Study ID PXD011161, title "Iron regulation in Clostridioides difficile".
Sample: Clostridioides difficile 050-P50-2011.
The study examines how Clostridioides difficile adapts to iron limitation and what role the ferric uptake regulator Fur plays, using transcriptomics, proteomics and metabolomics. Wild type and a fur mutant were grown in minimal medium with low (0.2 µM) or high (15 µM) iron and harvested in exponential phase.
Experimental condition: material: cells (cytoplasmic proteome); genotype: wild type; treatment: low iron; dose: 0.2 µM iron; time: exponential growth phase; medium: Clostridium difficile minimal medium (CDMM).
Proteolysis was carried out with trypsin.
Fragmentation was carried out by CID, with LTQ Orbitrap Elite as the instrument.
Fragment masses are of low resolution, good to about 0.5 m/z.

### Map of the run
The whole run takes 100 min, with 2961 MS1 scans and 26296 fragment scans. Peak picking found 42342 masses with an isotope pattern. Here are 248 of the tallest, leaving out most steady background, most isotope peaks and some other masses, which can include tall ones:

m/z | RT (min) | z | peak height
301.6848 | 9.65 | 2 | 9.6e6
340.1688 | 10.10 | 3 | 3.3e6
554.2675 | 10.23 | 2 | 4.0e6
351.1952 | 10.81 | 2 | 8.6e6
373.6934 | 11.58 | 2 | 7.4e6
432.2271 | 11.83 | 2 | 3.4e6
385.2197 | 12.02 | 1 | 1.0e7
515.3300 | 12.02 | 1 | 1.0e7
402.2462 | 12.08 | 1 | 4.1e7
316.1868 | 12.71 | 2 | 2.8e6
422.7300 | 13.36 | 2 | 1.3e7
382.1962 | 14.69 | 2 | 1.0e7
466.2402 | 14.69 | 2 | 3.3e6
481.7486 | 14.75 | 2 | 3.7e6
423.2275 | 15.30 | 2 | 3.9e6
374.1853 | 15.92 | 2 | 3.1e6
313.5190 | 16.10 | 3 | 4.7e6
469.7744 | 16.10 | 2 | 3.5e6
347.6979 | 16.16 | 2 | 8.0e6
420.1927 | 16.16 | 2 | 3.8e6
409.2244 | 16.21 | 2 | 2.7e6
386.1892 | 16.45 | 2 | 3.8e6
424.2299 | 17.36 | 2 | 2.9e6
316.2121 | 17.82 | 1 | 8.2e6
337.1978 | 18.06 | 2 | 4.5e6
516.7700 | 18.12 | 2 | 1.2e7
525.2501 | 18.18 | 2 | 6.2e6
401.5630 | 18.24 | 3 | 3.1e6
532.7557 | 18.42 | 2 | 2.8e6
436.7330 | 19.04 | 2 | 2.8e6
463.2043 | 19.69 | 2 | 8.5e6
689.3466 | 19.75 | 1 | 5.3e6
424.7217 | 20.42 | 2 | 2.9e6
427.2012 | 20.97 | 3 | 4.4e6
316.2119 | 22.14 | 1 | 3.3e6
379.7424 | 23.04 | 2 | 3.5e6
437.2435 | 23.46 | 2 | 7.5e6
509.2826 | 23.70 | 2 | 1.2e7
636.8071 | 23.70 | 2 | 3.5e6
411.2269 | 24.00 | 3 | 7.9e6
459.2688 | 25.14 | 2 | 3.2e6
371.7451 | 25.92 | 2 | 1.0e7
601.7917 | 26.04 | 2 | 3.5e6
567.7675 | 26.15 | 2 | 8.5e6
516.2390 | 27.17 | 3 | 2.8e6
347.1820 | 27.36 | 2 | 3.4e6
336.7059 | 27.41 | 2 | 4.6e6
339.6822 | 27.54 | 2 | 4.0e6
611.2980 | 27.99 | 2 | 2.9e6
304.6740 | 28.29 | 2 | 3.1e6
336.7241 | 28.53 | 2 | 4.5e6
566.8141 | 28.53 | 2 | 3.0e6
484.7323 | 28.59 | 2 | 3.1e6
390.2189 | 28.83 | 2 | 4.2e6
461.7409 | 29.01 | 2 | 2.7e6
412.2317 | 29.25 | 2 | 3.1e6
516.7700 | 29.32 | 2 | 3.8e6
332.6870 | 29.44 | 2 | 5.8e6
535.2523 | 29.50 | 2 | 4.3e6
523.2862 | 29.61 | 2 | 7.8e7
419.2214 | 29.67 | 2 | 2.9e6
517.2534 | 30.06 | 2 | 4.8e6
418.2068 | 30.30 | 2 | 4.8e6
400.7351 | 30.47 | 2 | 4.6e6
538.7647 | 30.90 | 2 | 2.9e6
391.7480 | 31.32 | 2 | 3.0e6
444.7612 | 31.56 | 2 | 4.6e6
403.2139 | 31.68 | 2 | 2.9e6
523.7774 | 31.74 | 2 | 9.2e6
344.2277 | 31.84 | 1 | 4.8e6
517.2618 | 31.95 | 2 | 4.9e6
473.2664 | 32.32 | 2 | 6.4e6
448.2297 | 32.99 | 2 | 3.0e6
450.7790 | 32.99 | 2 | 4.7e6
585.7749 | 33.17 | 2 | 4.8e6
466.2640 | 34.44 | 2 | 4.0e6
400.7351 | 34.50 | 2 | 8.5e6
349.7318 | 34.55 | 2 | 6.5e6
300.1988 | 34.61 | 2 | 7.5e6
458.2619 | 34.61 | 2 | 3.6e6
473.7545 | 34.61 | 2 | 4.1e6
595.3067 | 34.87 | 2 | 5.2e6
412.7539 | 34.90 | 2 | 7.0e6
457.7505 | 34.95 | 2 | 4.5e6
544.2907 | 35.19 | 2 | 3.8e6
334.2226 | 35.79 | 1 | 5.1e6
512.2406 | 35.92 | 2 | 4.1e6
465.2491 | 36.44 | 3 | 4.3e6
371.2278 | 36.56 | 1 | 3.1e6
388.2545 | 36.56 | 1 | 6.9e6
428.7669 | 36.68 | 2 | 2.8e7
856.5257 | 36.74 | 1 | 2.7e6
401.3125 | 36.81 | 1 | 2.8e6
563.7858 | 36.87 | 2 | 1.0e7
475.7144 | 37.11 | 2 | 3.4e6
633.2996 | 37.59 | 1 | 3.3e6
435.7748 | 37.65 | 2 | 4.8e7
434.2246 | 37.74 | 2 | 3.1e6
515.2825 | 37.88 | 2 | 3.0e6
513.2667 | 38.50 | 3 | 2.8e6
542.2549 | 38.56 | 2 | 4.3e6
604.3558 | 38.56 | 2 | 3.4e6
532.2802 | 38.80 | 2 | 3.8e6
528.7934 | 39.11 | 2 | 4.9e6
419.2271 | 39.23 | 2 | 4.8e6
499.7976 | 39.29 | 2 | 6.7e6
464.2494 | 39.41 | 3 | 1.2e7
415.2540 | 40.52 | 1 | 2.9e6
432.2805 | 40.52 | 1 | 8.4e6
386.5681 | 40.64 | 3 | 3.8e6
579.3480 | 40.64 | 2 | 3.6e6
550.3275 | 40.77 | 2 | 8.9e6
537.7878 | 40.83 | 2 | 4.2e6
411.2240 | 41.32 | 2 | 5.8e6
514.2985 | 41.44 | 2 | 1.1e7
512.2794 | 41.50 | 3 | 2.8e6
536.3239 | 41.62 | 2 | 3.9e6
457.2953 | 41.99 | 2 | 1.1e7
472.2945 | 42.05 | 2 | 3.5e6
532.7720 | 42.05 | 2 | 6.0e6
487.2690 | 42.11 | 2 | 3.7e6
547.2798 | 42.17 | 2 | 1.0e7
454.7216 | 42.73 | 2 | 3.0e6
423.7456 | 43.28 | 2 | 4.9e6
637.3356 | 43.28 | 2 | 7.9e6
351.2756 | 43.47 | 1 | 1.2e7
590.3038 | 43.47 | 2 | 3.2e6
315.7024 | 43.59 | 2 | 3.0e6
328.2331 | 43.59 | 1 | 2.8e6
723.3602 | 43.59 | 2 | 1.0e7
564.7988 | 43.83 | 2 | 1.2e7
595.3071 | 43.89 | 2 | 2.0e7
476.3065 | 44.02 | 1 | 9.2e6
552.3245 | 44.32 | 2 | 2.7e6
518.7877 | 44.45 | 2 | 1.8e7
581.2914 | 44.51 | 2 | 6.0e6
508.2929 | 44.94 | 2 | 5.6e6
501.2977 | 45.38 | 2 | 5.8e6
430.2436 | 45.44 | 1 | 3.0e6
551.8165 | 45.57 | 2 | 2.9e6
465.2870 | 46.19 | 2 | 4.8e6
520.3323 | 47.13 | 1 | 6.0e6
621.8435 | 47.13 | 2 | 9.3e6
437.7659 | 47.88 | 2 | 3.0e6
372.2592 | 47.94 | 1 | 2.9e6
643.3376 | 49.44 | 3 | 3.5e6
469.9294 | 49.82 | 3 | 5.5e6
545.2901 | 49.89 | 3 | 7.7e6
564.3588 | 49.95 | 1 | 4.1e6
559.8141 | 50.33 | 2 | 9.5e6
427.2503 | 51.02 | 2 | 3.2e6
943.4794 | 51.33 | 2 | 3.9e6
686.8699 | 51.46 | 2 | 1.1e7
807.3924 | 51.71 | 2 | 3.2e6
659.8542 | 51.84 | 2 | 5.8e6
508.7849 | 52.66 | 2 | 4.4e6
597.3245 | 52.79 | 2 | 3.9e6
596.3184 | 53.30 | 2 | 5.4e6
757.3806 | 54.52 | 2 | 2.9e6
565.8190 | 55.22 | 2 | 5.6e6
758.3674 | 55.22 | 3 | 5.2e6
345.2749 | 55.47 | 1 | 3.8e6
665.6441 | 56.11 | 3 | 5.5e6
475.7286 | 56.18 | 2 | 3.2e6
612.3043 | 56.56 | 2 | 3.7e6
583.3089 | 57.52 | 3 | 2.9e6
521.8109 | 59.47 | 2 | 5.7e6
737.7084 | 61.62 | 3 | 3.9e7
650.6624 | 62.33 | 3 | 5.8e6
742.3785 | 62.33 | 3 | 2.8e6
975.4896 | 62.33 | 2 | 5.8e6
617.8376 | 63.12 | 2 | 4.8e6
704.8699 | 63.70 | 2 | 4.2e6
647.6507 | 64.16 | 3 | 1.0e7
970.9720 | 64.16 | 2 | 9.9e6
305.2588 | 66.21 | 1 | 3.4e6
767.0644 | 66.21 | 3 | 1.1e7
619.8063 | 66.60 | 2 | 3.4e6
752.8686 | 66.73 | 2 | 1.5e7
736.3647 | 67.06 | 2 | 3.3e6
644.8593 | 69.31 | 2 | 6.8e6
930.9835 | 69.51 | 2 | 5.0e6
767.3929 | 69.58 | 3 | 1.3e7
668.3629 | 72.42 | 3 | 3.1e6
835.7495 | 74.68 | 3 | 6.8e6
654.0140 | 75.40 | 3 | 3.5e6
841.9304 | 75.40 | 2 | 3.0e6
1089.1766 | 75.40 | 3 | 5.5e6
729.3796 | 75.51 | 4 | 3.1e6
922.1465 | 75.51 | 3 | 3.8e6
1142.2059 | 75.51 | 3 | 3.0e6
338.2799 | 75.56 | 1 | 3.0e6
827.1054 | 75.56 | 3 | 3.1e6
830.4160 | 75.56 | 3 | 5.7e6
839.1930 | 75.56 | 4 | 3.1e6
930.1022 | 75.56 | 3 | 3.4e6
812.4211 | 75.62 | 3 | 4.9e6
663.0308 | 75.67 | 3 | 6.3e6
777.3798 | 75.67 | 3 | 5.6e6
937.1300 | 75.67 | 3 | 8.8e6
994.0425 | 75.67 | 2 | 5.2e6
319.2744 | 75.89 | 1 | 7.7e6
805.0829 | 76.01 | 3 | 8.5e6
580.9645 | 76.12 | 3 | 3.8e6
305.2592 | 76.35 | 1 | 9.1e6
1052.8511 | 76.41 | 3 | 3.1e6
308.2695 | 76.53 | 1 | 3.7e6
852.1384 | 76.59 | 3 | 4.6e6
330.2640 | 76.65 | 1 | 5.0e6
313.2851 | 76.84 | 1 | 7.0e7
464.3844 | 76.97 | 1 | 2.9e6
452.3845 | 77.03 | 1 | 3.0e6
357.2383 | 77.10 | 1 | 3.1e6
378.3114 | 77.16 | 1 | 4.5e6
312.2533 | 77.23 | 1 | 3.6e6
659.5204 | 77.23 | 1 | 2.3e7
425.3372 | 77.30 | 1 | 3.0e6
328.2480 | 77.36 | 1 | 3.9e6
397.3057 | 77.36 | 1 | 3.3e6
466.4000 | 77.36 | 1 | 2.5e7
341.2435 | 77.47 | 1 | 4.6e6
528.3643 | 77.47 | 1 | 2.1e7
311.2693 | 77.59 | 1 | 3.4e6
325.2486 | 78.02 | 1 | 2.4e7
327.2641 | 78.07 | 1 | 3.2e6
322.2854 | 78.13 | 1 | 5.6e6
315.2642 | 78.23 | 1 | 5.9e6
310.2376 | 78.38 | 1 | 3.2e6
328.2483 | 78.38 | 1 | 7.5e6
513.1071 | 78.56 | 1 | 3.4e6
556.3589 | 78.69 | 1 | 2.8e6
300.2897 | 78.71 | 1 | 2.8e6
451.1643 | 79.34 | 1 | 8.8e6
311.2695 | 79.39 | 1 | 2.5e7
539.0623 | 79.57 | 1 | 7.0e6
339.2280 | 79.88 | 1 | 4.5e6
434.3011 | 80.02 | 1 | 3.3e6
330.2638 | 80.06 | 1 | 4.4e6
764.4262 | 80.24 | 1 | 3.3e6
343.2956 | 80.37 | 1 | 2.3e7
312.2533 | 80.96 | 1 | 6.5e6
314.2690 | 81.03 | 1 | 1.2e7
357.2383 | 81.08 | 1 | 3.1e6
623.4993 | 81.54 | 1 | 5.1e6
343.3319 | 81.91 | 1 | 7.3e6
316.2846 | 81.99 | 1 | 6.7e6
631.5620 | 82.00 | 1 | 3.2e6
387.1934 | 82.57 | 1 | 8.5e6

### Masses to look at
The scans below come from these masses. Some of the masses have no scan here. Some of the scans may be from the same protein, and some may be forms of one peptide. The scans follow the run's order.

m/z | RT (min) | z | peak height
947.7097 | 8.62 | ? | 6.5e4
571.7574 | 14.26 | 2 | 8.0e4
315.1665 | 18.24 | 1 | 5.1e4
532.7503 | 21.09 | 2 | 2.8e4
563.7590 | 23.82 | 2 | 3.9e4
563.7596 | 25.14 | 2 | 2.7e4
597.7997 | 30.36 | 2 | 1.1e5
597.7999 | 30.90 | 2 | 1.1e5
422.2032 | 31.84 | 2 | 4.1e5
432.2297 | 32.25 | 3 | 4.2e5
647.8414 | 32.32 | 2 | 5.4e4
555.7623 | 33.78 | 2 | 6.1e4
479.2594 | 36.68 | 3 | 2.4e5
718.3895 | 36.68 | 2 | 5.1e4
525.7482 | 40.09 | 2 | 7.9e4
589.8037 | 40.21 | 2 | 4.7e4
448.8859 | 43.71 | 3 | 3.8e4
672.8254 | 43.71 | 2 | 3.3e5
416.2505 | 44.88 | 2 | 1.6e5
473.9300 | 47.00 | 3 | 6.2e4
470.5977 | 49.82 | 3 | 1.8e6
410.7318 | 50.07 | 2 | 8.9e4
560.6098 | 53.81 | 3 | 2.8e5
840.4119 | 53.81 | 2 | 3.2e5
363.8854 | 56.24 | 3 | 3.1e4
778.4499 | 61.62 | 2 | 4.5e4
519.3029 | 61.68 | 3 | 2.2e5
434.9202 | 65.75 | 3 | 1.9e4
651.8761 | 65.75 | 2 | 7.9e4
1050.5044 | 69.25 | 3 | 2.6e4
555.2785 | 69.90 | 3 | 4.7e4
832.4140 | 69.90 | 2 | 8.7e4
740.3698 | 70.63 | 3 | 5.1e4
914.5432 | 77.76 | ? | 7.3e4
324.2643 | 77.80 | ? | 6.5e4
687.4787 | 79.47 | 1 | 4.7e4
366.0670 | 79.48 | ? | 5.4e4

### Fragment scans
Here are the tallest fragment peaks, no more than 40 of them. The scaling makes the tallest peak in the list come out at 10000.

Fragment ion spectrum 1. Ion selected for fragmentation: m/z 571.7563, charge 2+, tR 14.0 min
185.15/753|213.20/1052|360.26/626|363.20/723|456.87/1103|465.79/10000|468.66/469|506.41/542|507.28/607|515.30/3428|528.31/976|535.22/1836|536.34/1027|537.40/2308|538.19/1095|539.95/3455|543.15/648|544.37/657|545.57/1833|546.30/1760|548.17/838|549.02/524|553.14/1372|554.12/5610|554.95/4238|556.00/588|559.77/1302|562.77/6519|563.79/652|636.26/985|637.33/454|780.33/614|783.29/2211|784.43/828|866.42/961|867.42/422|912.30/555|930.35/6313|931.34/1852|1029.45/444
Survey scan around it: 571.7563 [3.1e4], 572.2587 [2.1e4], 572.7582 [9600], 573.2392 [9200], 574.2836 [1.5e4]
Hits:
1. IVM(ox)M(ox)TGDSEK (0.99)
Source protein: Cd(2+)-exporting ATPase (CD630_05910, Q189D2)
Peak annotations:
363.20 → y3
535.22 → y5
636.26 → y6
783.29 → y7
930.35 → y8
465.79 → y8++
1029.45 → y9
515.30 → y9++
213.20 → b2
360.26 → b3
507.28 → b4
780.33 → b7
912.30 → y8-H2O
456.87 → y8-H2O++
185.15 → a2
562.77 → p-H2O++
784.43 → y7 isotope
931.34 → y8 isotope

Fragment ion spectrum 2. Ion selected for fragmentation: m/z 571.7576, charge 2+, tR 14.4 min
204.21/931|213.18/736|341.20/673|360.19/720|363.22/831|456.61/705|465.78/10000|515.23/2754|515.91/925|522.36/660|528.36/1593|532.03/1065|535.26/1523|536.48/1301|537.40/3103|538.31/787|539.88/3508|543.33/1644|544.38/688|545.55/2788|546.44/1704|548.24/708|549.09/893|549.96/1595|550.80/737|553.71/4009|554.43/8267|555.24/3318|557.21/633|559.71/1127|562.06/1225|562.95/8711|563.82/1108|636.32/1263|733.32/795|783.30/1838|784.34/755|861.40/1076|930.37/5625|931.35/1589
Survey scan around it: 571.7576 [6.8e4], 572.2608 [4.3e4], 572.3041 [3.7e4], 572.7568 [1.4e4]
The same precursor as scan 1 and at about the same time. The peaks in common include that scan's b3, y3, y5, y6, y7, y8, y8++ and y9++.
Hits:
1. IVM(ox)M(ox)TGDSEK (0.99)
Source protein: Cd(2+)-exporting ATPase (CD630_05910, Q189D2)
Peak annotations:
363.22 → y3
535.26 → y5
636.32 → y6
783.30 → y7
930.37 → y8
465.78 → y8++
515.23 → y9++
213.18 → b2
360.19 → b3
456.61 → y8-H2O++
562.95 → p-H2O++
784.34 → y7 isotope
931.35 → y8 isotope

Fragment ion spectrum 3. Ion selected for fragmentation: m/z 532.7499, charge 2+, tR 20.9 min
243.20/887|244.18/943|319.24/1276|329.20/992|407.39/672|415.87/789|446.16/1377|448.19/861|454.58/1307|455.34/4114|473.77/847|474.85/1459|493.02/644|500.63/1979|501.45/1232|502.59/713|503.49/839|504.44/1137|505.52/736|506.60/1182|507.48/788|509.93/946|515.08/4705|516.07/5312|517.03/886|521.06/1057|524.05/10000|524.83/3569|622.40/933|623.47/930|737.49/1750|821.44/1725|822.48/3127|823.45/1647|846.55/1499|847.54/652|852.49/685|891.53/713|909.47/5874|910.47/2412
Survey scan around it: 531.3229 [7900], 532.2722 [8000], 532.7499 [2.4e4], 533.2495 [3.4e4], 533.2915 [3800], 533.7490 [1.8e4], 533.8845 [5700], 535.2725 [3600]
Hits:
1. AM(ox)GIDTTDPK (0.90)
Source protein: Transcription termination/antitermination protein NusG (nusG, A0AB74R8H8)
Peak annotations:
244.18 → y2
846.55 → y8
504.44 → b5
821.44 → b8
524.05 → p-H2O++
847.54 → y8 isotope

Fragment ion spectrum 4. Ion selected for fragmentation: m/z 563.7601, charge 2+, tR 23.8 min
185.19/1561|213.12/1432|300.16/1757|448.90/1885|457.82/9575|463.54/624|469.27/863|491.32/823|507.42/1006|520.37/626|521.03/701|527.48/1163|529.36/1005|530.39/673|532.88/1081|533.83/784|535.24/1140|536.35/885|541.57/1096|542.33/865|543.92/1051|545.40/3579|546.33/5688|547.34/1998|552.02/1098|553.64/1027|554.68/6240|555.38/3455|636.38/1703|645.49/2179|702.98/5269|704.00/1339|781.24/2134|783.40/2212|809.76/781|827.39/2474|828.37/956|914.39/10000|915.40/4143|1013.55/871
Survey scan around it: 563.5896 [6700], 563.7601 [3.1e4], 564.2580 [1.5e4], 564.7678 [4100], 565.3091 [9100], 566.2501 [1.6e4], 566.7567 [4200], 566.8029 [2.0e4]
Against scan 1, the neutral mass is about 15.99 Da lighter. Recurring here: scan 1's b2, y5, y6 and y7. Shifted by that mass, divided by the ion's charge: scan 1's b4 to 491.32, y8 to 914.39, y8++ to 457.82, y9 to 1013.55, y9++ to 507.42.
Hits:
1. IVMM(ox)TGDSEK (0.98)
Source protein: Cd(2+)-exporting ATPase (CD630_05910, Q189D2)
Peak annotations:
535.24 → y5
636.38 → y6
783.40 → y7
914.39 → y8
457.82 → y8++
1013.55 → y9
507.42 → y9++
213.12 → b2
491.32 → b4
448.90 → y8-H2O++
185.19 → a2
554.68 → p-H2O++
915.40 → y8 isotope

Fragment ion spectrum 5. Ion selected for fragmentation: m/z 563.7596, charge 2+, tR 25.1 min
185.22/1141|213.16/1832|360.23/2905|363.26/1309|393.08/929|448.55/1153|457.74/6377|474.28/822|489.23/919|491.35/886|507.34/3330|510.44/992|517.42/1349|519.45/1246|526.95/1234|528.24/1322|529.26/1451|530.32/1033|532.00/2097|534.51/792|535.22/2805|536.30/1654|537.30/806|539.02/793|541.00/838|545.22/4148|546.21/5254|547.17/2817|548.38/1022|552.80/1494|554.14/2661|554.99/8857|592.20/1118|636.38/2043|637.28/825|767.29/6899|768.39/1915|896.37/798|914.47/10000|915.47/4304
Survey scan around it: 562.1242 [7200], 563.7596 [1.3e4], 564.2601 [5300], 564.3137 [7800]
The same precursor as scan 4. A modification may sit on another residue here, which would move the fragments between the two sites. Shared peaks include that scan's b2, b4, y5, y6, y8, y8++ and y9++.
Hits:
1. IVM(ox)MTGDSEK (0.99)
Source protein: Cd(2+)-exporting ATPase (CD630_05910, Q189D2)
Peak annotations:
363.26 → y3
535.22 → y5
636.38 → y6
767.29 → y7
914.47 → y8
457.74 → y8++
507.34 → y9++
213.16 → b2
360.23 → b3
491.35 → b4
592.20 → b5
896.37 → y8-H2O
185.22 → a2
554.99 → p-H2O++
637.28 → y6 isotope
768.39 → y7 isotope
915.47 → y8 isotope

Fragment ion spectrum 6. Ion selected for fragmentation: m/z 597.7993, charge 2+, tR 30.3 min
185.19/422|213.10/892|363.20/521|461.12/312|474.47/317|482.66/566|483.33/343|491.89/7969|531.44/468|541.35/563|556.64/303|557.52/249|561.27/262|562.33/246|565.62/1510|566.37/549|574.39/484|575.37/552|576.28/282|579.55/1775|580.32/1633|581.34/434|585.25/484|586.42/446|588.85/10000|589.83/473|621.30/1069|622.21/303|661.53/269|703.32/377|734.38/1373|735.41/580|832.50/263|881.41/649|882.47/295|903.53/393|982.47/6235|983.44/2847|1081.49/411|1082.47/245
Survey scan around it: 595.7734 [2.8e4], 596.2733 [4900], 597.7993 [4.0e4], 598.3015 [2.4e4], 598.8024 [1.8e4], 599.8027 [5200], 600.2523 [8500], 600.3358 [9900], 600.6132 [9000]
Hits:
1. IVTM(ox)IEESEK (0.99)
Source protein: Cd(2+)-exporting ATPase (CD630_05910, Q189D2)
Peak annotations:
363.20 → y3
621.30 → y5
734.38 → y6
881.41 → y7
982.47 → y8
491.89 → y8++
1081.49 → y9
541.35 → y9++
213.10 → b2
461.12 → b4
574.39 → b5
703.32 → b6
832.50 → b7
185.19 → a2
588.85 → p-H2O++
622.21 → y5 isotope
735.41 → y6 isotope
882.47 → y7 isotope
983.44 → y8 isotope
1082.47 → y9 isotope

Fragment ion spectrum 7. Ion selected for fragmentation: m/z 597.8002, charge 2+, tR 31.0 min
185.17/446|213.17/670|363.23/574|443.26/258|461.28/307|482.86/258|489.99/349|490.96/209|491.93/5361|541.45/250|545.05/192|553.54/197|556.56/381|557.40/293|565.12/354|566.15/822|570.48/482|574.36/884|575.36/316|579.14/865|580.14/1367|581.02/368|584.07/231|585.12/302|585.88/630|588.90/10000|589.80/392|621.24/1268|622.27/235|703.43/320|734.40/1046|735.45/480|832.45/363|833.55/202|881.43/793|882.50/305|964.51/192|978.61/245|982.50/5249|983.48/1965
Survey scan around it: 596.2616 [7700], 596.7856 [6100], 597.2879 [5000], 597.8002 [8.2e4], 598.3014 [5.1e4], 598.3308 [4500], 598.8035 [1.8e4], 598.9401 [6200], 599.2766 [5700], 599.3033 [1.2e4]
Same precursor as scan 6. Recurring here: that scan's b7, y3, y5, y6, y7, y8, y8++ and y9++.
Hits:
1. IVTM(ox)IEESEK (0.99)
Source protein: Cd(2+)-exporting ATPase (CD630_05910, Q189D2)
Peak annotations:
363.23 → y3
621.24 → y5
734.40 → y6
881.43 → y7
982.50 → y8
491.93 → y8++
541.45 → y9++
213.17 → b2
461.28 → b4
574.36 → b5
703.43 → b6
832.45 → b7
964.51 → y8-H2O
443.26 → b4-H2O
185.17 → a2
588.90 → p-H2O++
575.36 → b5 isotope
622.27 → y5 isotope
735.45 → y6 isotope
833.55 → b7 isotope
882.50 → y7 isotope
983.48 → y8 isotope

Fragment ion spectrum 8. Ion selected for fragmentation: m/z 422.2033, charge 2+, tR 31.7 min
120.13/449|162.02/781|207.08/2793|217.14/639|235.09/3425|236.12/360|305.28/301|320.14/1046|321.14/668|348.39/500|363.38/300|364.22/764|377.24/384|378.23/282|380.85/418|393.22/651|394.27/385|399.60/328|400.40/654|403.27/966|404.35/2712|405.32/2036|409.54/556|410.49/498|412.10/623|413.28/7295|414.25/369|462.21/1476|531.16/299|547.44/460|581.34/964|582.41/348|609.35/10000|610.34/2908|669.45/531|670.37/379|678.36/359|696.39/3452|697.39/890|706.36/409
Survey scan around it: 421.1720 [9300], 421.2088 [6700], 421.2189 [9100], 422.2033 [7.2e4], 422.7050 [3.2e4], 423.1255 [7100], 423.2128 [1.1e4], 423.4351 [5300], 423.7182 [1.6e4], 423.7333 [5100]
Hits:
1. FSFNNSK (0.99)
Source protein: Cd(2+)-exporting ATPase (CD630_05910, Q189D2)
Peak annotations:
348.39 → y3
462.21 → y4
609.35 → y5
305.28 → y5++
696.39 → y6
235.09 → b2
610.34 → b5
697.39 → b6
678.36 → y6-H2O
364.22 → b3-H2O
207.08 → a2
413.28 → p-H2O++

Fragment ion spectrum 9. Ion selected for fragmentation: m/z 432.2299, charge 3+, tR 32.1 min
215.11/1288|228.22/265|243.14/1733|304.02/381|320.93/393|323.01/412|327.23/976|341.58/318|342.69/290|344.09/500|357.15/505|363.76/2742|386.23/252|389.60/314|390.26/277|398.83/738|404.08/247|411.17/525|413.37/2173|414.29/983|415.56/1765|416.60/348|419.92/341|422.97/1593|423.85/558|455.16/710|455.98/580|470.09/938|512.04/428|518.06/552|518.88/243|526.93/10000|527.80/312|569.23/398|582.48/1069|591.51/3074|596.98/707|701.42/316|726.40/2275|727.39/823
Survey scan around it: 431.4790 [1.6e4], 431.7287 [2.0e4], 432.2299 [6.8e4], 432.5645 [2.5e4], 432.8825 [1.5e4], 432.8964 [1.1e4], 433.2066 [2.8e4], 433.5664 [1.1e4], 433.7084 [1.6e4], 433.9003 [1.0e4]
Hits:
1. IENLVPEHTSR (0.99)
Source protein: Cd(2+)-exporting ATPase (CD630_05910, Q189D2)
Peak annotations:
726.40 → y6
363.76 → y6++
413.37 → y7++
526.93 → y9++
591.51 → y10++
243.14 → b2
357.15 → b3
569.23 → b5
582.48 → y10-H2O++
215.11 → a2
470.09 → y8++ or b4
727.39 → y6 isotope

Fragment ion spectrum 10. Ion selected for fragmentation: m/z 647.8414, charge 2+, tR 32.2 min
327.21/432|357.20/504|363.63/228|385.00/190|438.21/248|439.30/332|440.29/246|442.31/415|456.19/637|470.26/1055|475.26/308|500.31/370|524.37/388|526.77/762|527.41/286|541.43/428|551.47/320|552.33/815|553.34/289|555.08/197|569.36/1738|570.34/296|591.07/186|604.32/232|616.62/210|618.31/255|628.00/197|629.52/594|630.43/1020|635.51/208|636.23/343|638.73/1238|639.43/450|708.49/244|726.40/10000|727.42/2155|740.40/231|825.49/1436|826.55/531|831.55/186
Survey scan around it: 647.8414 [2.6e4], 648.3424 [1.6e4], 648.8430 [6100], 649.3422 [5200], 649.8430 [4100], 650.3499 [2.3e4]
The same neutral mass as scan 9, at another charge and at about the same time. The peaks in common include that scan's b3, b5, y6 and y9++.
Hits:
1. IENLVPEHTSR (0.99)
Source protein: Cd(2+)-exporting ATPase (CD630_05910, Q189D2)
Peak annotations:
500.31 → y4
726.40 → y6
825.49 → y7
526.77 → y9++
357.20 → b3
470.26 → b4
569.36 → b5
552.33 → b5-NH3
442.31 → a4
638.73 → p-H2O++
553.34 → b5-NH3 isotope
570.34 → b5 isotope
727.42 → y6 isotope
826.55 → y7 isotope

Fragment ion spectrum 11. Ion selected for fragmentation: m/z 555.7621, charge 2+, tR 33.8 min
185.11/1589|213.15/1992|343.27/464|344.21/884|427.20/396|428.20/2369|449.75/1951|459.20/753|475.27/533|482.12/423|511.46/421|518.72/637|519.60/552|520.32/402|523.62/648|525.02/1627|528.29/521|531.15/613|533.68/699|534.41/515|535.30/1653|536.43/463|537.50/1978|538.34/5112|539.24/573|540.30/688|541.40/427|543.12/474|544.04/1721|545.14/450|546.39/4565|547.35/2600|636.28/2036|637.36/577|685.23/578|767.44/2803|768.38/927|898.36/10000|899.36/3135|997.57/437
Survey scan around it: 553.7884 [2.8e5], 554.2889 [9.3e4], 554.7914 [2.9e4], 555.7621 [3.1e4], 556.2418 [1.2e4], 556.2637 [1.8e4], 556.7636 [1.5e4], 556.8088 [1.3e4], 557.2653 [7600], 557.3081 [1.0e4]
Against scan 5, this peptide measures about 15.99 Da lighter. Shared peaks include that scan's b2, y5, y6 and y7. Shifted by that mass, divided by the ion's charge: that scan's b3 to 344.21, b4 to 475.27, y8 to 898.36, y8++ to 449.75.
Hits:
1. IVMMTGDSEK (0.99)
Source protein: Cd(2+)-exporting ATPase (CD630_05910, Q189D2)
Peak annotations:
535.30 → y5
636.28 → y6
767.44 → y7
898.36 → y8
449.75 → y8++
997.57 → y9
213.15 → b2
344.21 → b3
475.27 → b4
185.11 → a2
546.39 → p-H2O++
536.43 → y5 isotope
637.36 → y6 isotope
768.38 → y7 isotope
899.36 → y8 isotope

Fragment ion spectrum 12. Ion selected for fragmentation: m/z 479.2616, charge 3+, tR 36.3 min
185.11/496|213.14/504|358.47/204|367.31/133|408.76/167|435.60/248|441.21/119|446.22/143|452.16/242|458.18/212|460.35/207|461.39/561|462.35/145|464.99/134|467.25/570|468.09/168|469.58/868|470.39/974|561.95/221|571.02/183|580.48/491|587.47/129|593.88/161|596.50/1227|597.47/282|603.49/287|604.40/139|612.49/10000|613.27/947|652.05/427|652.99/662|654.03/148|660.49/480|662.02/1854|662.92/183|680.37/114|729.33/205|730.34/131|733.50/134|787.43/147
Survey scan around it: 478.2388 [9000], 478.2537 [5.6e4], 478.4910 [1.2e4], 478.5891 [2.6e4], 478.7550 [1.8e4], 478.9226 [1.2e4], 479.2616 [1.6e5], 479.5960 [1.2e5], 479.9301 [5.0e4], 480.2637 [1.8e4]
Relative to scan 7, the neutral mass is about 241.18 Da heavier. Shared peaks include that scan's b2 and b4. Shifted by that mass, divided by the ion's charge: that scan's y8++ to 612.49 (y10++ here), y9++ to 662.02 (y11++ here).
Hits:
1. IVTM(ox)IEESEKLK (0.99)
Source protein: Cd(2+)-exporting ATPase (CD630_05910, Q189D2)
Peak annotations:
561.95 → y9++
612.49 → y10++
662.02 → y11++
213.14 → b2
461.39 → b4
460.35 → b8++
603.49 → y10-H2O++
652.99 → y11-H2O++
185.11 → a2
462.35 → b4 isotope

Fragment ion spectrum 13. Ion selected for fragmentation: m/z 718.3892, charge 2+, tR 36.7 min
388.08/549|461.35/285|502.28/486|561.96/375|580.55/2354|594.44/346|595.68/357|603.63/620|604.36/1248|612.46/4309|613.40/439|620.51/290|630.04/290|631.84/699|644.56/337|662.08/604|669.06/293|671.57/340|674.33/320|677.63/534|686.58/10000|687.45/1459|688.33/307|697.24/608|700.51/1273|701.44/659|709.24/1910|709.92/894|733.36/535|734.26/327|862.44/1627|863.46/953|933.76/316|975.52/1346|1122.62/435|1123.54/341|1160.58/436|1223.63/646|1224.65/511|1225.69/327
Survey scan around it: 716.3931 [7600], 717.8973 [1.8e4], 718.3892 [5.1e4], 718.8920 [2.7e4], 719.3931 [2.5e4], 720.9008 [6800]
The same neutral mass as scan 12, at another charge and at about the same time. The peaks in common include scan 12's b4, y9++, y10++ and y11++.
Hits:
1. IVTM(ox)IEESEKLK (0.99)
Source protein: Cd(2+)-exporting ATPase (CD630_05910, Q189D2)
Peak annotations:
604.36 → y5
733.36 → y6
862.44 → y7
975.52 → y8
1122.62 → y9
561.96 → y9++
1223.63 → y10
612.46 → y10++
662.08 → y11++
461.35 → b4
709.24 → p-H2O++
734.26 → y6 isotope
863.46 → y7 isotope
1123.54 → y9 isotope
1224.65 → y10 isotope

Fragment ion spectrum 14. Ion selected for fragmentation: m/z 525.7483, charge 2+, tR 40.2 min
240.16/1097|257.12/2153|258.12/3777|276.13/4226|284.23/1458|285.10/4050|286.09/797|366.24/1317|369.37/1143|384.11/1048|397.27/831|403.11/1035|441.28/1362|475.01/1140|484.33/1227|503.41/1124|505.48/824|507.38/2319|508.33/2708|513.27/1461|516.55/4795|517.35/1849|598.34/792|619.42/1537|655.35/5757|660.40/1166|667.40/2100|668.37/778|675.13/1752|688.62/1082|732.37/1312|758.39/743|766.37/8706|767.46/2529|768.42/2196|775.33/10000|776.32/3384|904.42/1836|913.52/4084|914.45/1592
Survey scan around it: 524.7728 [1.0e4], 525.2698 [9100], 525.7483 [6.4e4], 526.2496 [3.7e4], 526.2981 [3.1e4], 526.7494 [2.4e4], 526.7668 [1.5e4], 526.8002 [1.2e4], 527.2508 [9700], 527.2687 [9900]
Hits:
1. HFVFEDEK (0.99)
Source protein: Cd(2+)-exporting ATPase (CD630_05910, Q189D2)
Peak annotations:
276.13 → y2
667.40 → y5
766.37 → y6
913.52 → y7
285.10 → b2
384.11 → b3
660.40 → b5
775.33 → b6
904.42 → b7
258.12 → y2-H2O
366.24 → b3-H2O
513.27 → b4-H2O
758.39 → b6-NH3
257.12 → a2
516.55 → p-H2O++
668.37 → y5 isotope
767.46 → y6 isotope
776.32 → b6 isotope
914.45 → y7 isotope

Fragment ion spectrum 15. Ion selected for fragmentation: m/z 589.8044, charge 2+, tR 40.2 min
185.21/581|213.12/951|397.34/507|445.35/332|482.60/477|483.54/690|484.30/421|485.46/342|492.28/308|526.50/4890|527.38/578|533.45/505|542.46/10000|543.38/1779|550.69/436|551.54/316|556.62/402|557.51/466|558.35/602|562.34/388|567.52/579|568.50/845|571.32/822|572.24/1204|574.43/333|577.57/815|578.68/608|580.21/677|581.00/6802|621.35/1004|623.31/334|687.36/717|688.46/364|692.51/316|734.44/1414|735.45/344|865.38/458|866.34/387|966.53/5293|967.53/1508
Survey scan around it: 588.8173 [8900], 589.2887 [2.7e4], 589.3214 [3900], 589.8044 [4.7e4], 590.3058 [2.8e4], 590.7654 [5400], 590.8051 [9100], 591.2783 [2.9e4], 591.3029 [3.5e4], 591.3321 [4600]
Against scan 6, the neutral mass is about 15.99 Da lighter. Recurring here: that scan's b2, y5 and y6. Shifted by that mass: scan 6's b4 to 445.35, b5 to 558.35, b6 to 687.36, y7 to 865.38, y8 to 966.53.
Hits:
1. IVTMIEESEK (0.99)
Source protein: Cd(2+)-exporting ATPase (CD630_05910, Q189D2)
Peak annotations:
492.28 → y4
621.35 → y5
734.44 → y6
865.38 → y7
966.53 → y8
533.45 → y9++
213.12 → b2
445.35 → b4
558.35 → b5
687.36 → b6
185.21 → a2
581.00 → p-H2O++
688.46 → b6 isotope
735.45 → y6 isotope
967.53 → y8 isotope

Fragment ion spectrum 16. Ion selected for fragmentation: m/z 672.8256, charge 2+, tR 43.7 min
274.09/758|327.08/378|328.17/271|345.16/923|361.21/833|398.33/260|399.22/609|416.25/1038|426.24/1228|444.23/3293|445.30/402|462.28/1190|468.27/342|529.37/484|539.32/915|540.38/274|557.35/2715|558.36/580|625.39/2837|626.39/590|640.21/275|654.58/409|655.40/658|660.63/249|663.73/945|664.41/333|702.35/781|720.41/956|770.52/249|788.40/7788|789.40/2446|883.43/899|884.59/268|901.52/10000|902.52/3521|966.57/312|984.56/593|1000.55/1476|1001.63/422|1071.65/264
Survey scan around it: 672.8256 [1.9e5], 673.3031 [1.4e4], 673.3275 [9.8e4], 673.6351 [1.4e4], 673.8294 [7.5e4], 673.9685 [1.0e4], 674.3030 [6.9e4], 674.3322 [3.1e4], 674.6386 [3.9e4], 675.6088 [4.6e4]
Hits:
1. TGDAVIYYTGER (0.99)
Source protein: Cd(2+)-exporting ATPase (CD630_05910, Q189D2)
Peak annotations:
361.21 → y3
462.28 → y4
625.39 → y5
788.40 → y6
901.52 → y7
1000.55 → y8
1071.65 → y9
274.09 → b3
345.16 → b4
444.23 → b5
557.35 → b6
720.41 → b7
883.43 → b8
984.56 → b9
770.52 → y6-H2O
327.08 → b4-H2O
426.24 → b5-H2O
539.32 → b6-H2O
702.35 → b7-H2O
966.57 → b9-H2O
416.25 → a5
529.37 → a6
663.73 → p-H2O++
540.38 → b6-H2O isotope
558.36 → b6 isotope
626.39 → y5 isotope
789.40 → y6 isotope
884.59 → b8 isotope
902.52 → y7 isotope
1001.63 → y8 isotope

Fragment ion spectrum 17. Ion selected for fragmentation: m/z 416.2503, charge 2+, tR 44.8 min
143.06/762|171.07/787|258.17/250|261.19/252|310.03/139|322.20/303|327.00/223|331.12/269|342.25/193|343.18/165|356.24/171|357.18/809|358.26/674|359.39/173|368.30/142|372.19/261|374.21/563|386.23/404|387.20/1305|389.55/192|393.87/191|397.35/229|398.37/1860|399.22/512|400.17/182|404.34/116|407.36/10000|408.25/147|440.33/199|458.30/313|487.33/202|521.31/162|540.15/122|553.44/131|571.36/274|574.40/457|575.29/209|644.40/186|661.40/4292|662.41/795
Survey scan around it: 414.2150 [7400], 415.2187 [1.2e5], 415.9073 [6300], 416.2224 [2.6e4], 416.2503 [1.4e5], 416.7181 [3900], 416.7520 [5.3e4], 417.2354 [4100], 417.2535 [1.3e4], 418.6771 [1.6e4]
Hits:
1. GLSSLLNK (0.99)
Source protein: Cd(2+)-exporting ATPase (CD630_05910, Q189D2)
Peak annotations:
261.19 → y2
374.21 → y3
487.33 → y4
574.40 → y5
661.40 → y6
171.07 → b2
258.17 → b3
458.30 → b5
571.36 → b6
357.18 → y3-NH3
143.06 → a2
407.36 → p-H2O++
575.29 → y5 isotope
662.41 → y6 isotope

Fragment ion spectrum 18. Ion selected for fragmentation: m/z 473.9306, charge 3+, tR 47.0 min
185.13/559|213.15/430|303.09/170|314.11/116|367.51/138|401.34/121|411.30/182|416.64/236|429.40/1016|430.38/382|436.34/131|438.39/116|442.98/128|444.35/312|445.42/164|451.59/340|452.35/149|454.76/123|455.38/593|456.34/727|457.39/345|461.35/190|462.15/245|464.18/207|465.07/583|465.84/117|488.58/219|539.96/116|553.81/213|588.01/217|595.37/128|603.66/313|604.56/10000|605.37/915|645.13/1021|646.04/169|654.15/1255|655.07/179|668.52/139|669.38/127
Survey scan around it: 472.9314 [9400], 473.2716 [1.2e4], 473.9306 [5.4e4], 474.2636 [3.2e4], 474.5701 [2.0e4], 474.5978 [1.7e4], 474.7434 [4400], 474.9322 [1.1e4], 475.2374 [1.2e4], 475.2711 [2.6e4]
Relative to scan 12, this peptide measures about 15.99 Da lighter. Recurring here: scan 12's b2. Shifted by that mass, divided by the ion's charge: scan 12's y9++ to 553.81, y11++ to 654.15.
Hits:
1. IVTMIEESEKLK (0.98)
Source protein: Cd(2+)-exporting ATPase (CD630_05910, Q189D2)
Peak annotations:
488.58 → y8++
553.81 → y9++
654.15 → y11++
213.15 → b2
645.13 → y11-H2O++
185.13 → a2
604.56 → y10++ or y5

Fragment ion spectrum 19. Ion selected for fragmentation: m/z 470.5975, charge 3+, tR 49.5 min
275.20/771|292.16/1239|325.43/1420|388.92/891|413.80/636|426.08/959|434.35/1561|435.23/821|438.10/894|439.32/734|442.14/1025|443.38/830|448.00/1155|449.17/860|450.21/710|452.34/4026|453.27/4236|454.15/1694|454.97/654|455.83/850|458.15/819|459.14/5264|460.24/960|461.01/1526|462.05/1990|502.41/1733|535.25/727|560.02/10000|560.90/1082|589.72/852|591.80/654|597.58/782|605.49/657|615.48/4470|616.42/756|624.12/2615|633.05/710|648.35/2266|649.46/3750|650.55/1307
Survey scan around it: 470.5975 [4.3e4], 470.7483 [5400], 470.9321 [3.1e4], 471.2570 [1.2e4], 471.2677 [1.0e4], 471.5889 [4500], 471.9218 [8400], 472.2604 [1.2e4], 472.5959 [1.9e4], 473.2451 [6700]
Hits:
1. YQDQLIFINKK (0.99)
Source protein: Uncharacterized protein (SAMEA1402366_02689, A0AB74R5Q6)
Peak annotations:
275.20 → y2
502.41 → y4
649.46 → y5
325.43 → y5++
560.02 → y9++
624.12 → y10++
292.16 → b2
535.25 → b4
648.35 → b5
650.55 → y5 isotope

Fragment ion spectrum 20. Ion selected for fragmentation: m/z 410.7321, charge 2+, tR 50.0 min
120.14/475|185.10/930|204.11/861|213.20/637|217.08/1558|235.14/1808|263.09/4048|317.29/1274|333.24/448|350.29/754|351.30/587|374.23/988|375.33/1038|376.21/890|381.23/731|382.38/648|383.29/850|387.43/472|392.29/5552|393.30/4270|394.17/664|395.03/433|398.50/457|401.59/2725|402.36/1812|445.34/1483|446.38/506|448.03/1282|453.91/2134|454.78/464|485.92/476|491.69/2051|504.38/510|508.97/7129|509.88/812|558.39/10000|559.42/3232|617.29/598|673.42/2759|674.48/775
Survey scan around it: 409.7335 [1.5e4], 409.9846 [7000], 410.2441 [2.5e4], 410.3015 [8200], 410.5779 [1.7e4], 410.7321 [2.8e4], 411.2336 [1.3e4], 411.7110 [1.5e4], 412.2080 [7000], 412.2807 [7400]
Hits:
1. FDLQLGK (0.99)
Source protein: Cd(2+)-exporting ATPase (CD630_05910, Q189D2)
Peak annotations:
204.11 → y2
317.29 → y3
445.34 → y4
558.39 → y5
673.42 → y6
263.09 → b2
376.21 → b3
504.38 → b4
617.29 → b5
235.14 → a2
401.59 → p-H2O++
446.38 → y4 isotope
559.42 → y5 isotope

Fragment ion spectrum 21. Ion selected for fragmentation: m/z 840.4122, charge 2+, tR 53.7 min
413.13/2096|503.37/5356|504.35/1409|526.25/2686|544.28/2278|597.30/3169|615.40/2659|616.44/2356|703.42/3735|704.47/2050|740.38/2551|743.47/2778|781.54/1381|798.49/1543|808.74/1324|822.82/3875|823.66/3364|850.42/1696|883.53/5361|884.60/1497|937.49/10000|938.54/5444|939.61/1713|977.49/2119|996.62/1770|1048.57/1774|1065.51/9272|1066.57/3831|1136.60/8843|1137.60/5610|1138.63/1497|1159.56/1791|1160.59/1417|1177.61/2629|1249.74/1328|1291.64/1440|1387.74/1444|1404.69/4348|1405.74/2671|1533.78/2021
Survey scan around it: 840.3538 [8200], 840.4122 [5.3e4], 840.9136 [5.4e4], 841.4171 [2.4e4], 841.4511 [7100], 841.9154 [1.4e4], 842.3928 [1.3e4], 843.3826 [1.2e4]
Hits:
1. SIDDLAQSM(ox)SLNIEK (0.99)
Source protein: Cd(2+)-exporting ATPase (CD630_05910, Q189D2)
Peak annotations:
503.37 → y4
616.44 → y5
703.42 → y6
850.42 → y7
937.49 → y8
1065.51 → y9
1136.60 → y10
1249.74 → y11
740.38 → y13++
544.28 → b5
615.40 → b6
743.47 → b7
977.49 → b9
1177.61 → b11
1291.64 → b12
1404.69 → b13
1533.78 → b14
1048.57 → y9-NH3
413.13 → b4-H2O
526.25 → b5-H2O
597.30 → b6-H2O
1159.56 → b11-H2O
1387.74 → b13-NH3
504.35 → y4 isotope
704.47 → y6 isotope
938.54 → y8 isotope
1066.57 → y9 isotope
1137.60 → y10 isotope
1405.74 → b13 isotope

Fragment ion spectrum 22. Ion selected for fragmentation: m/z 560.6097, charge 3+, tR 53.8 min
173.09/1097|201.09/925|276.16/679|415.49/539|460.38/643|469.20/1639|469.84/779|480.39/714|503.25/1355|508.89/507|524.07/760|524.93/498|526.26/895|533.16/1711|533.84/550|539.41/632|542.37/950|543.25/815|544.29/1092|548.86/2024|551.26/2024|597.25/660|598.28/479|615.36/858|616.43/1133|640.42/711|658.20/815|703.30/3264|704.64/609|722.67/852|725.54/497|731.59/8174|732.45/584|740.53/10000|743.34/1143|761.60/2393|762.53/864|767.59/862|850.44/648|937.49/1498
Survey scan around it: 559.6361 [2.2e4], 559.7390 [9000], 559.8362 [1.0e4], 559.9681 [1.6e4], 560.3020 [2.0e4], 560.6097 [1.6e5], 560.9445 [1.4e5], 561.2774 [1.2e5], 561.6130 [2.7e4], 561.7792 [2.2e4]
The same neutral mass as scan 21, in a different charge state and at about the same time. Recurring here: scan 21's b6, b7, y4, y5, y6, y7, y8 and y13++.
Hits:
1. SIDDLAQSM(ox)SLNIEK (0.99)
Source protein: Cd(2+)-exporting ATPase (CD630_05910, Q189D2)
Peak annotations:
276.16 → y2
503.25 → y4
616.43 → y5
703.30 → y6
850.44 → y7
937.49 → y8
469.20 → y8++
740.53 → y13++
201.09 → b2
544.29 → b5
615.36 → b6
743.34 → b7
767.59 → b14++
460.38 → y8-H2O++
731.59 → y13-H2O++
526.26 → b5-H2O
597.25 → b6-H2O
480.39 → b9-H2O++
173.09 → a2
533.16 → y9++ or b10++

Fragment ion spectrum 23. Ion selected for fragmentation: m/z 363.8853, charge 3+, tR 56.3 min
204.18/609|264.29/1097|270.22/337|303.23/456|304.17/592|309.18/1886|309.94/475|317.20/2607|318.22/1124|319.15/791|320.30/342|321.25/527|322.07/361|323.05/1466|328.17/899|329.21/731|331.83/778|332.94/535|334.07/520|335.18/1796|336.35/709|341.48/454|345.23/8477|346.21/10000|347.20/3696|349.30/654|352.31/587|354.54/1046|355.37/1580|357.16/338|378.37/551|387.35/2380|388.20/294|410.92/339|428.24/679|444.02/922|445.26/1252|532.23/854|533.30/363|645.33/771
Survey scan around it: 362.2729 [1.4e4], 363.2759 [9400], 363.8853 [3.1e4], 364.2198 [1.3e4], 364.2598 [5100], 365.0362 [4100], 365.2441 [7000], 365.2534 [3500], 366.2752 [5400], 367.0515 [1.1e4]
Compared with scan 20, the neutral mass is about 269.18 Da heavier. The peaks in common include scan 20's y2, y3 and y4. Shifted by that mass: that scan's b2 to 532.23 (b4 here), b3 to 645.33 (b5 here).
Hits:
1. IRFDLQLGK (0.99)
Source protein: Cd(2+)-exporting ATPase (CD630_05910, Q189D2)
Peak annotations:
204.18 → y2
317.20 → y3
445.26 → y4
270.22 → b2
532.23 → b4
645.33 → b5
323.05 → b5++
387.35 → b6++
444.02 → b7++
428.24 → y4-NH3
328.17 → y6-H2O++
533.30 → b4 isotope

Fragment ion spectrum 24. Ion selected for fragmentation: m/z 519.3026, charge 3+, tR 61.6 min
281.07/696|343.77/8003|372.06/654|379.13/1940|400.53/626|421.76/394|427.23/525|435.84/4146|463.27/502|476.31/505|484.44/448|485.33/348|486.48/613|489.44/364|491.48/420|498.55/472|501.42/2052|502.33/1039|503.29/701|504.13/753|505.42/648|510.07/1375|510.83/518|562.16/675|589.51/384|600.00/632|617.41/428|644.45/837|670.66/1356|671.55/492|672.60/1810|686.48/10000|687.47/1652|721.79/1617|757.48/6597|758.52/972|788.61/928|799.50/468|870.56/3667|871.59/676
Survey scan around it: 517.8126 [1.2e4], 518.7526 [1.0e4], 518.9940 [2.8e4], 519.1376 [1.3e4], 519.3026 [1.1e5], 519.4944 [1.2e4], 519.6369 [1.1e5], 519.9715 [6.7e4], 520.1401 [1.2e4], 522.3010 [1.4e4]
Hits:
1. KGDTEILIPISEIK (0.90)
Source protein: Cd(2+)-exporting ATPase (CD630_05910, Q189D2)
Peak annotations:
476.31 → y4
589.51 → y5
686.48 → y6
343.77 → y6++
799.50 → y7
400.53 → y7++
644.45 → b6
757.48 → b7
379.13 → b7++
870.56 → b8
435.84 → b8++
484.44 → b9++
687.47 → y6 isotope
758.52 → b7 isotope
871.59 → b8 isotope

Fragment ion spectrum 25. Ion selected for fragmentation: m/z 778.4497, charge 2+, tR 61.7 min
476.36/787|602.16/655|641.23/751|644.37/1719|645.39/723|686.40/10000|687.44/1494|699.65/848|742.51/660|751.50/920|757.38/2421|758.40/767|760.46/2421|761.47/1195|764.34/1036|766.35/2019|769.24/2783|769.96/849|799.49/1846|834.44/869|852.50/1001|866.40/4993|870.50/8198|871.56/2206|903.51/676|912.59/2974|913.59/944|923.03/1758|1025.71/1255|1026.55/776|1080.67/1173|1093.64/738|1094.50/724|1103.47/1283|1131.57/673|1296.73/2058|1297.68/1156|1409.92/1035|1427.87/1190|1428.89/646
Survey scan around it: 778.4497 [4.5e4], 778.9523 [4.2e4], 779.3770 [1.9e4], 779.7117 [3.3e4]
Same neutral mass as scan 24, in a different charge state and at about the same time. Recurring here: scan 24's b6, b7, b8, y4, y6 and y7.
Hits:
1. KGDTEILIPISEIK (0.99)
Source protein: Cd(2+)-exporting ATPase (CD630_05910, Q189D2)
Peak annotations:
476.36 → y4
686.40 → y6
799.49 → y7
912.59 → y8
1025.71 → y9
1427.87 → y13
644.37 → b6
757.38 → b7
870.50 → b8
1080.67 → b10
1296.73 → b12
1409.92 → b13
852.50 → b8-H2O
645.39 → b6 isotope
687.44 → y6 isotope
758.40 → b7 isotope
871.56 → b8 isotope
913.59 → y8 isotope
1026.55 → y9 isotope
1297.68 → b12 isotope
1428.89 → y13 isotope

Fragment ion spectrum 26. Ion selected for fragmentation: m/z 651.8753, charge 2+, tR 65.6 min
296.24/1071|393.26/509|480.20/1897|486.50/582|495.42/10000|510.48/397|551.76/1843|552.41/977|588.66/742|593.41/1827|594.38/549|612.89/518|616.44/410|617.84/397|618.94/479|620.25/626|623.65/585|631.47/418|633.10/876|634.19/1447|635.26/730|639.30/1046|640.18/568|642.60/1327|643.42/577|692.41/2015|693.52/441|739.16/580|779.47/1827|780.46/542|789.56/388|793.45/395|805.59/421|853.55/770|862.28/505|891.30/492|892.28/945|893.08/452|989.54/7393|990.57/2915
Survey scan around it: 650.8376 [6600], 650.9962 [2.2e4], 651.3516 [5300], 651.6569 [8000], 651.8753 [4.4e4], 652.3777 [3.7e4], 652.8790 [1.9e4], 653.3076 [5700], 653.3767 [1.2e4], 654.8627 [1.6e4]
Hits:
1. LSIPISVLSAM(ox)R (0.99)
Source protein: Cd(2+)-exporting ATPase (CD630_05910, Q189D2)
Peak annotations:
480.20 → y4
692.41 → y6
779.47 → y7
989.54 → y9
495.42 → y9++
551.76 → y10++
296.24 → b3-H2O
805.59 → b8-H2O
593.41 → y5 or b6-H2O
693.52 → y6 isotope
780.46 → y7 isotope
990.57 → y9 isotope

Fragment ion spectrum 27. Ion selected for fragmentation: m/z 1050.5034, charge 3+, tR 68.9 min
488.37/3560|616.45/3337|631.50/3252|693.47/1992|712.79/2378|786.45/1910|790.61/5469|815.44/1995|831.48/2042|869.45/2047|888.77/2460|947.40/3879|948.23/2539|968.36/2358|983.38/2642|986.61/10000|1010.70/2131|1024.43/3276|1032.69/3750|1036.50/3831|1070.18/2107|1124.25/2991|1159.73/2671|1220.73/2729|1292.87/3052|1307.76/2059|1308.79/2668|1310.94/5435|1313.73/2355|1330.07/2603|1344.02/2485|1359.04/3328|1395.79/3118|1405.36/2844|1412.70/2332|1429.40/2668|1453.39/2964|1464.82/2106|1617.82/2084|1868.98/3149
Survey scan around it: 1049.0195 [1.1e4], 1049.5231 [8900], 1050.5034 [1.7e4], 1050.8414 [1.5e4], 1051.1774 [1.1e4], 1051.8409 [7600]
Hits:
1. VIM(ox)IGDGINDSPAISESDVGIAM(ox)SEGAEIAR (0.60)
Source protein: Cd(2+)-exporting ATPase (CD630_05910, Q189D2), if the peptide is right
Peak annotations:
488.37 → y4
616.45 → y6
1220.73 → y12
869.45 → y17++
1310.94 → y26++
1395.79 → y28++
1412.70 → b14
815.44 → b8 or y8-NH3

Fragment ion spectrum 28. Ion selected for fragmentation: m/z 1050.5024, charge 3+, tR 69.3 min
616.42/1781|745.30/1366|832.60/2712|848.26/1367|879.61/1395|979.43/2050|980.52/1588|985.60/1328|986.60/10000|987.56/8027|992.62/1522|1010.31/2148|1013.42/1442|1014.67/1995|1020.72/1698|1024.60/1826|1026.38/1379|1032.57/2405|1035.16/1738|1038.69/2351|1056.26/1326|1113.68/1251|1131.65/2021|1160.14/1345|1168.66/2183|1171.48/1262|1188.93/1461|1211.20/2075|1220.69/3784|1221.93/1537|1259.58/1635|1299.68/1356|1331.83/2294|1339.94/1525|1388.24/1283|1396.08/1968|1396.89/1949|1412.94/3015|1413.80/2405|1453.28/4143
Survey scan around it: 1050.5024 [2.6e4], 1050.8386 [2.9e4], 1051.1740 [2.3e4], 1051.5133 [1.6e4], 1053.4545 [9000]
Hits:
1. VIM(ox)IGDGINDSPAISESDVGIAM(ox)SEGAEIAR (0.90)
Source protein: Cd(2+)-exporting ATPase (CD630_05910, Q189D2)
Peak annotations:
616.42 → y6
745.30 → y7
832.60 → y8
979.43 → y9
1220.69 → y12
1010.31 → y20++
1131.65 → b11
1299.68 → b13
1412.94 → b14
1331.83 → b27++
1032.57 → y10-H2O
1113.68 → b11-H2O
1396.08 → y28++ or b28++
980.52 → y9 isotope
1413.80 → b14 isotope

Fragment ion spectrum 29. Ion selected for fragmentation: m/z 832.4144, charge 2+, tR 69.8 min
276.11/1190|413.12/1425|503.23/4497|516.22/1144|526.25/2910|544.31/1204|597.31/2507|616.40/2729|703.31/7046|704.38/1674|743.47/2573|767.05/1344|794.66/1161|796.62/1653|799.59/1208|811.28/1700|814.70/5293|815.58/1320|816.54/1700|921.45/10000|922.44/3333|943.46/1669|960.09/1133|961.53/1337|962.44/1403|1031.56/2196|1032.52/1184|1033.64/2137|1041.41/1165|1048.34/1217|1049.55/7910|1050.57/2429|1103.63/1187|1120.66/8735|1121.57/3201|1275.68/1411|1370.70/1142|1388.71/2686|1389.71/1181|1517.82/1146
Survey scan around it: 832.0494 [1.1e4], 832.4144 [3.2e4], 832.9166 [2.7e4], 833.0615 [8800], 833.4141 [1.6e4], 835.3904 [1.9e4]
Against scan 22, the neutral mass is about 15.99 Da lighter. Recurring here: scan 22's b5, b7, y2, y4, y5 and y6. Shifted by that mass: scan 22's y8 to 921.45.
Hits:
1. SIDDLAQSMSLNIEK (0.99)
Source protein: Cd(2+)-exporting ATPase (CD630_05910, Q189D2)
Peak annotations:
276.11 → y2
503.23 → y4
616.40 → y5
703.31 → y6
921.45 → y8
1049.55 → y9
1120.66 → y10
544.31 → b5
743.47 → b7
961.53 → b9
1048.34 → b10
1275.68 → b12
1388.71 → b13
1517.82 → b14
816.54 → y7-H2O
1103.63 → y10-NH3
413.12 → b4-H2O
526.25 → b5-H2O
597.31 → b6-H2O
943.46 → b9-H2O
1370.70 → b13-H2O
516.22 → a5
1031.56 → b10-NH3 or y9-H2O
704.38 → y6 isotope
922.44 → y8 isotope
1050.57 → y9 isotope
1121.57 → y10 isotope
1389.71 → b13 isotope

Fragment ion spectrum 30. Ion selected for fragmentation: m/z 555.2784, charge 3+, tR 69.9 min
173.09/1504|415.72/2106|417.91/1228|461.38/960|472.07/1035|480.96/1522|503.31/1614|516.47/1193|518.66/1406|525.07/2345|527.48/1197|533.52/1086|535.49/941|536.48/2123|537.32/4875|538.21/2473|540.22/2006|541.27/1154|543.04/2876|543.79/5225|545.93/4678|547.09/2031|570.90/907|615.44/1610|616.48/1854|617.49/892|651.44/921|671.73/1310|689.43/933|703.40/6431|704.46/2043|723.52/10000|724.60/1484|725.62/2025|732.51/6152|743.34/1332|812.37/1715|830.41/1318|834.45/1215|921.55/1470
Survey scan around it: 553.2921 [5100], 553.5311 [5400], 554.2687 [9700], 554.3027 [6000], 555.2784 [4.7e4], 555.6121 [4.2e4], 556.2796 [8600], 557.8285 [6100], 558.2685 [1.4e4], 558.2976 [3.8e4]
The same neutral mass as scan 29, in a different charge state and at about the same time. The peaks in common include that scan's b7, y4, y5, y6 and y8.
Hits:
1. SIDDLAQSMSLNIEK (0.99)
Source protein: Cd(2+)-exporting ATPase (CD630_05910, Q189D2)
Peak annotations:
503.31 → y4
616.48 → y5
703.40 → y6
834.45 → y7
417.91 → y7++
921.55 → y8
461.38 → y8++
732.51 → y13++
615.44 → b6
743.34 → b7
830.41 → b8
415.72 → b8++
723.52 → y13-H2O++
812.37 → b8-H2O
173.09 → a2
525.07 → b10++ or y9++
704.46 → y6 isotope

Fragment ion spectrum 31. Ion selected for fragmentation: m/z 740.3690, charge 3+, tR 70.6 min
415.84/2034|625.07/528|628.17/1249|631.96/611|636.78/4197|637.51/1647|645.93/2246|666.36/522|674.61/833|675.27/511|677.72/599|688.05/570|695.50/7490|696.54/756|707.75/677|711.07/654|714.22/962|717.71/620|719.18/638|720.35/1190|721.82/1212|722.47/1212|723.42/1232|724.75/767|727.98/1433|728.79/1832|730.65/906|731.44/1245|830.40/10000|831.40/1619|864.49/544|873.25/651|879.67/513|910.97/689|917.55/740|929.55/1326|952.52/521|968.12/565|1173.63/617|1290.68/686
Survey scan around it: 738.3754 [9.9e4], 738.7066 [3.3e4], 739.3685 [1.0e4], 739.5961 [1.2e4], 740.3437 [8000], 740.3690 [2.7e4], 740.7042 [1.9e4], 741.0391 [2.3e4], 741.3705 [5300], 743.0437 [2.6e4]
Hits:
1. SVSIFNNNIDSVVPSDLNER (0.60)
Source protein: Uncharacterized protein (SAMEA1402366_02689, A0AB74R5Q6), if the peptide is right
Peak annotations:
830.40 → y7
415.84 → y7++
929.55 → y8
1290.68 → b12
645.93 → b12++
695.50 → b13++
720.35 → y13-H2O++
1173.63 → b11-H2O
636.78 → b12-H2O++
831.40 → y7 isotope

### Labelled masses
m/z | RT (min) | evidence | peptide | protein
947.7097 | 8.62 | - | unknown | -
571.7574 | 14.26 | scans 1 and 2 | IVM(ox)M(ox)TGDSEK | Cd(2+)-exporting ATPase (Q189D2)
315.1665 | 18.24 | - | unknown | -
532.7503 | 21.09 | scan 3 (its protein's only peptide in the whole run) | AM(ox)GIDTTDPK | nusG (rests on one peptide)
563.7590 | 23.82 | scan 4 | IVMM(ox)TGDSEK | Cd(2+)-exporting ATPase (Q189D2)
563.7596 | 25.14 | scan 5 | IVM(ox)MTGDSEK | Cd(2+)-exporting ATPase (Q189D2)
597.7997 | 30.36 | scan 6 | IVTM(ox)IEESEK | Cd(2+)-exporting ATPase (Q189D2)
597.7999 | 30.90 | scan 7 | IVTM(ox)IEESEK | Cd(2+)-exporting ATPase (Q189D2)
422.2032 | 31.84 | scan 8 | FSFNNSK | Cd(2+)-exporting ATPase (Q189D2)
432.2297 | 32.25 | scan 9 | IENLVPEHTSR | Cd(2+)-exporting ATPase (Q189D2)
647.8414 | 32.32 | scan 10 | IENLVPEHTSR | Cd(2+)-exporting ATPase (Q189D2)
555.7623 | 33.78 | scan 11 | IVMMTGDSEK | Cd(2+)-exporting ATPase (Q189D2)
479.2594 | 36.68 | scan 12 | IVTM(ox)IEESEKLK | Cd(2+)-exporting ATPase (Q189D2)
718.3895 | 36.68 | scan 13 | IVTM(ox)IEESEKLK | Cd(2+)-exporting ATPase (Q189D2)
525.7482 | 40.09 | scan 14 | HFVFEDEK | Cd(2+)-exporting ATPase (Q189D2)
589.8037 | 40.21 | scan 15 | IVTMIEESEK | Cd(2+)-exporting ATPase (Q189D2)
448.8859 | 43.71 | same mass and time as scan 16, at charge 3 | TGDAVIYYTGER | Cd(2+)-exporting ATPase (Q189D2)
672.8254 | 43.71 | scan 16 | TGDAVIYYTGER | Cd(2+)-exporting ATPase (Q189D2)
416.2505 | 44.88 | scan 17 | GLSSLLNK | Cd(2+)-exporting ATPase (Q189D2)
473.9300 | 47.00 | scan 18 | IVTMIEESEKLK | Cd(2+)-exporting ATPase (Q189D2)
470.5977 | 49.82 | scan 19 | YQDQLIFINKK | Uncharacterized protein (A0AB74R5Q6)
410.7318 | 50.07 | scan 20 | FDLQLGK | Cd(2+)-exporting ATPase (Q189D2)
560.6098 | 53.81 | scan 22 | SIDDLAQSM(ox)SLNIEK | Cd(2+)-exporting ATPase (Q189D2)
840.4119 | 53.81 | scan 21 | SIDDLAQSM(ox)SLNIEK | Cd(2+)-exporting ATPase (Q189D2)
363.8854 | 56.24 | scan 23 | IRFDLQLGK | Cd(2+)-exporting ATPase (Q189D2)
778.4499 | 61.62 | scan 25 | KGDTEILIPISEIK | Cd(2+)-exporting ATPase (Q189D2)
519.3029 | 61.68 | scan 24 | KGDTEILIPISEIK | Cd(2+)-exporting ATPase (Q189D2)
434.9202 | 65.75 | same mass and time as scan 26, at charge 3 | LSIPISVLSAM(ox)R | Cd(2+)-exporting ATPase (Q189D2)
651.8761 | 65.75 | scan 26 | LSIPISVLSAM(ox)R | Cd(2+)-exporting ATPase (Q189D2)
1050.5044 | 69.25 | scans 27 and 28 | VIM(ox)IGDGINDSPAISESDVGIAM(ox)SEGAEIAR | Cd(2+)-exporting ATPase (Q189D2)
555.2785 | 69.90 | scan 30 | SIDDLAQSMSLNIEK | Cd(2+)-exporting ATPase (Q189D2)
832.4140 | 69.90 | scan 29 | SIDDLAQSMSLNIEK | Cd(2+)-exporting ATPase (Q189D2)
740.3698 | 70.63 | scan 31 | SVSIFNNNIDSVVPSDLNER (uncertain) | Uncharacterized protein (A0AB74R5Q6), if the peptide is right
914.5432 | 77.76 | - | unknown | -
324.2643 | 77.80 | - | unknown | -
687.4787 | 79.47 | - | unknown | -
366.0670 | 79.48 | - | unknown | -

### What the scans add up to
- Scans 1, 2, 4, 5, 6, 7, 8, 9, 10, 11, 12, 13, 14, 15, 16, 17, 18, 20, 21, 22, 23, 24, 25, 26, 28, 29 and 30: 14 peptides of Cd(2+)-exporting ATPase (CD630_05910, Q189D2). These scans cover residues 13-21, 49-60, 70-87, 131-138, 183-197, 202-215, 288-299, 348-359, 472-479, 537-546 and 583-613 of its 699 residues. Scan 27 may belong here too.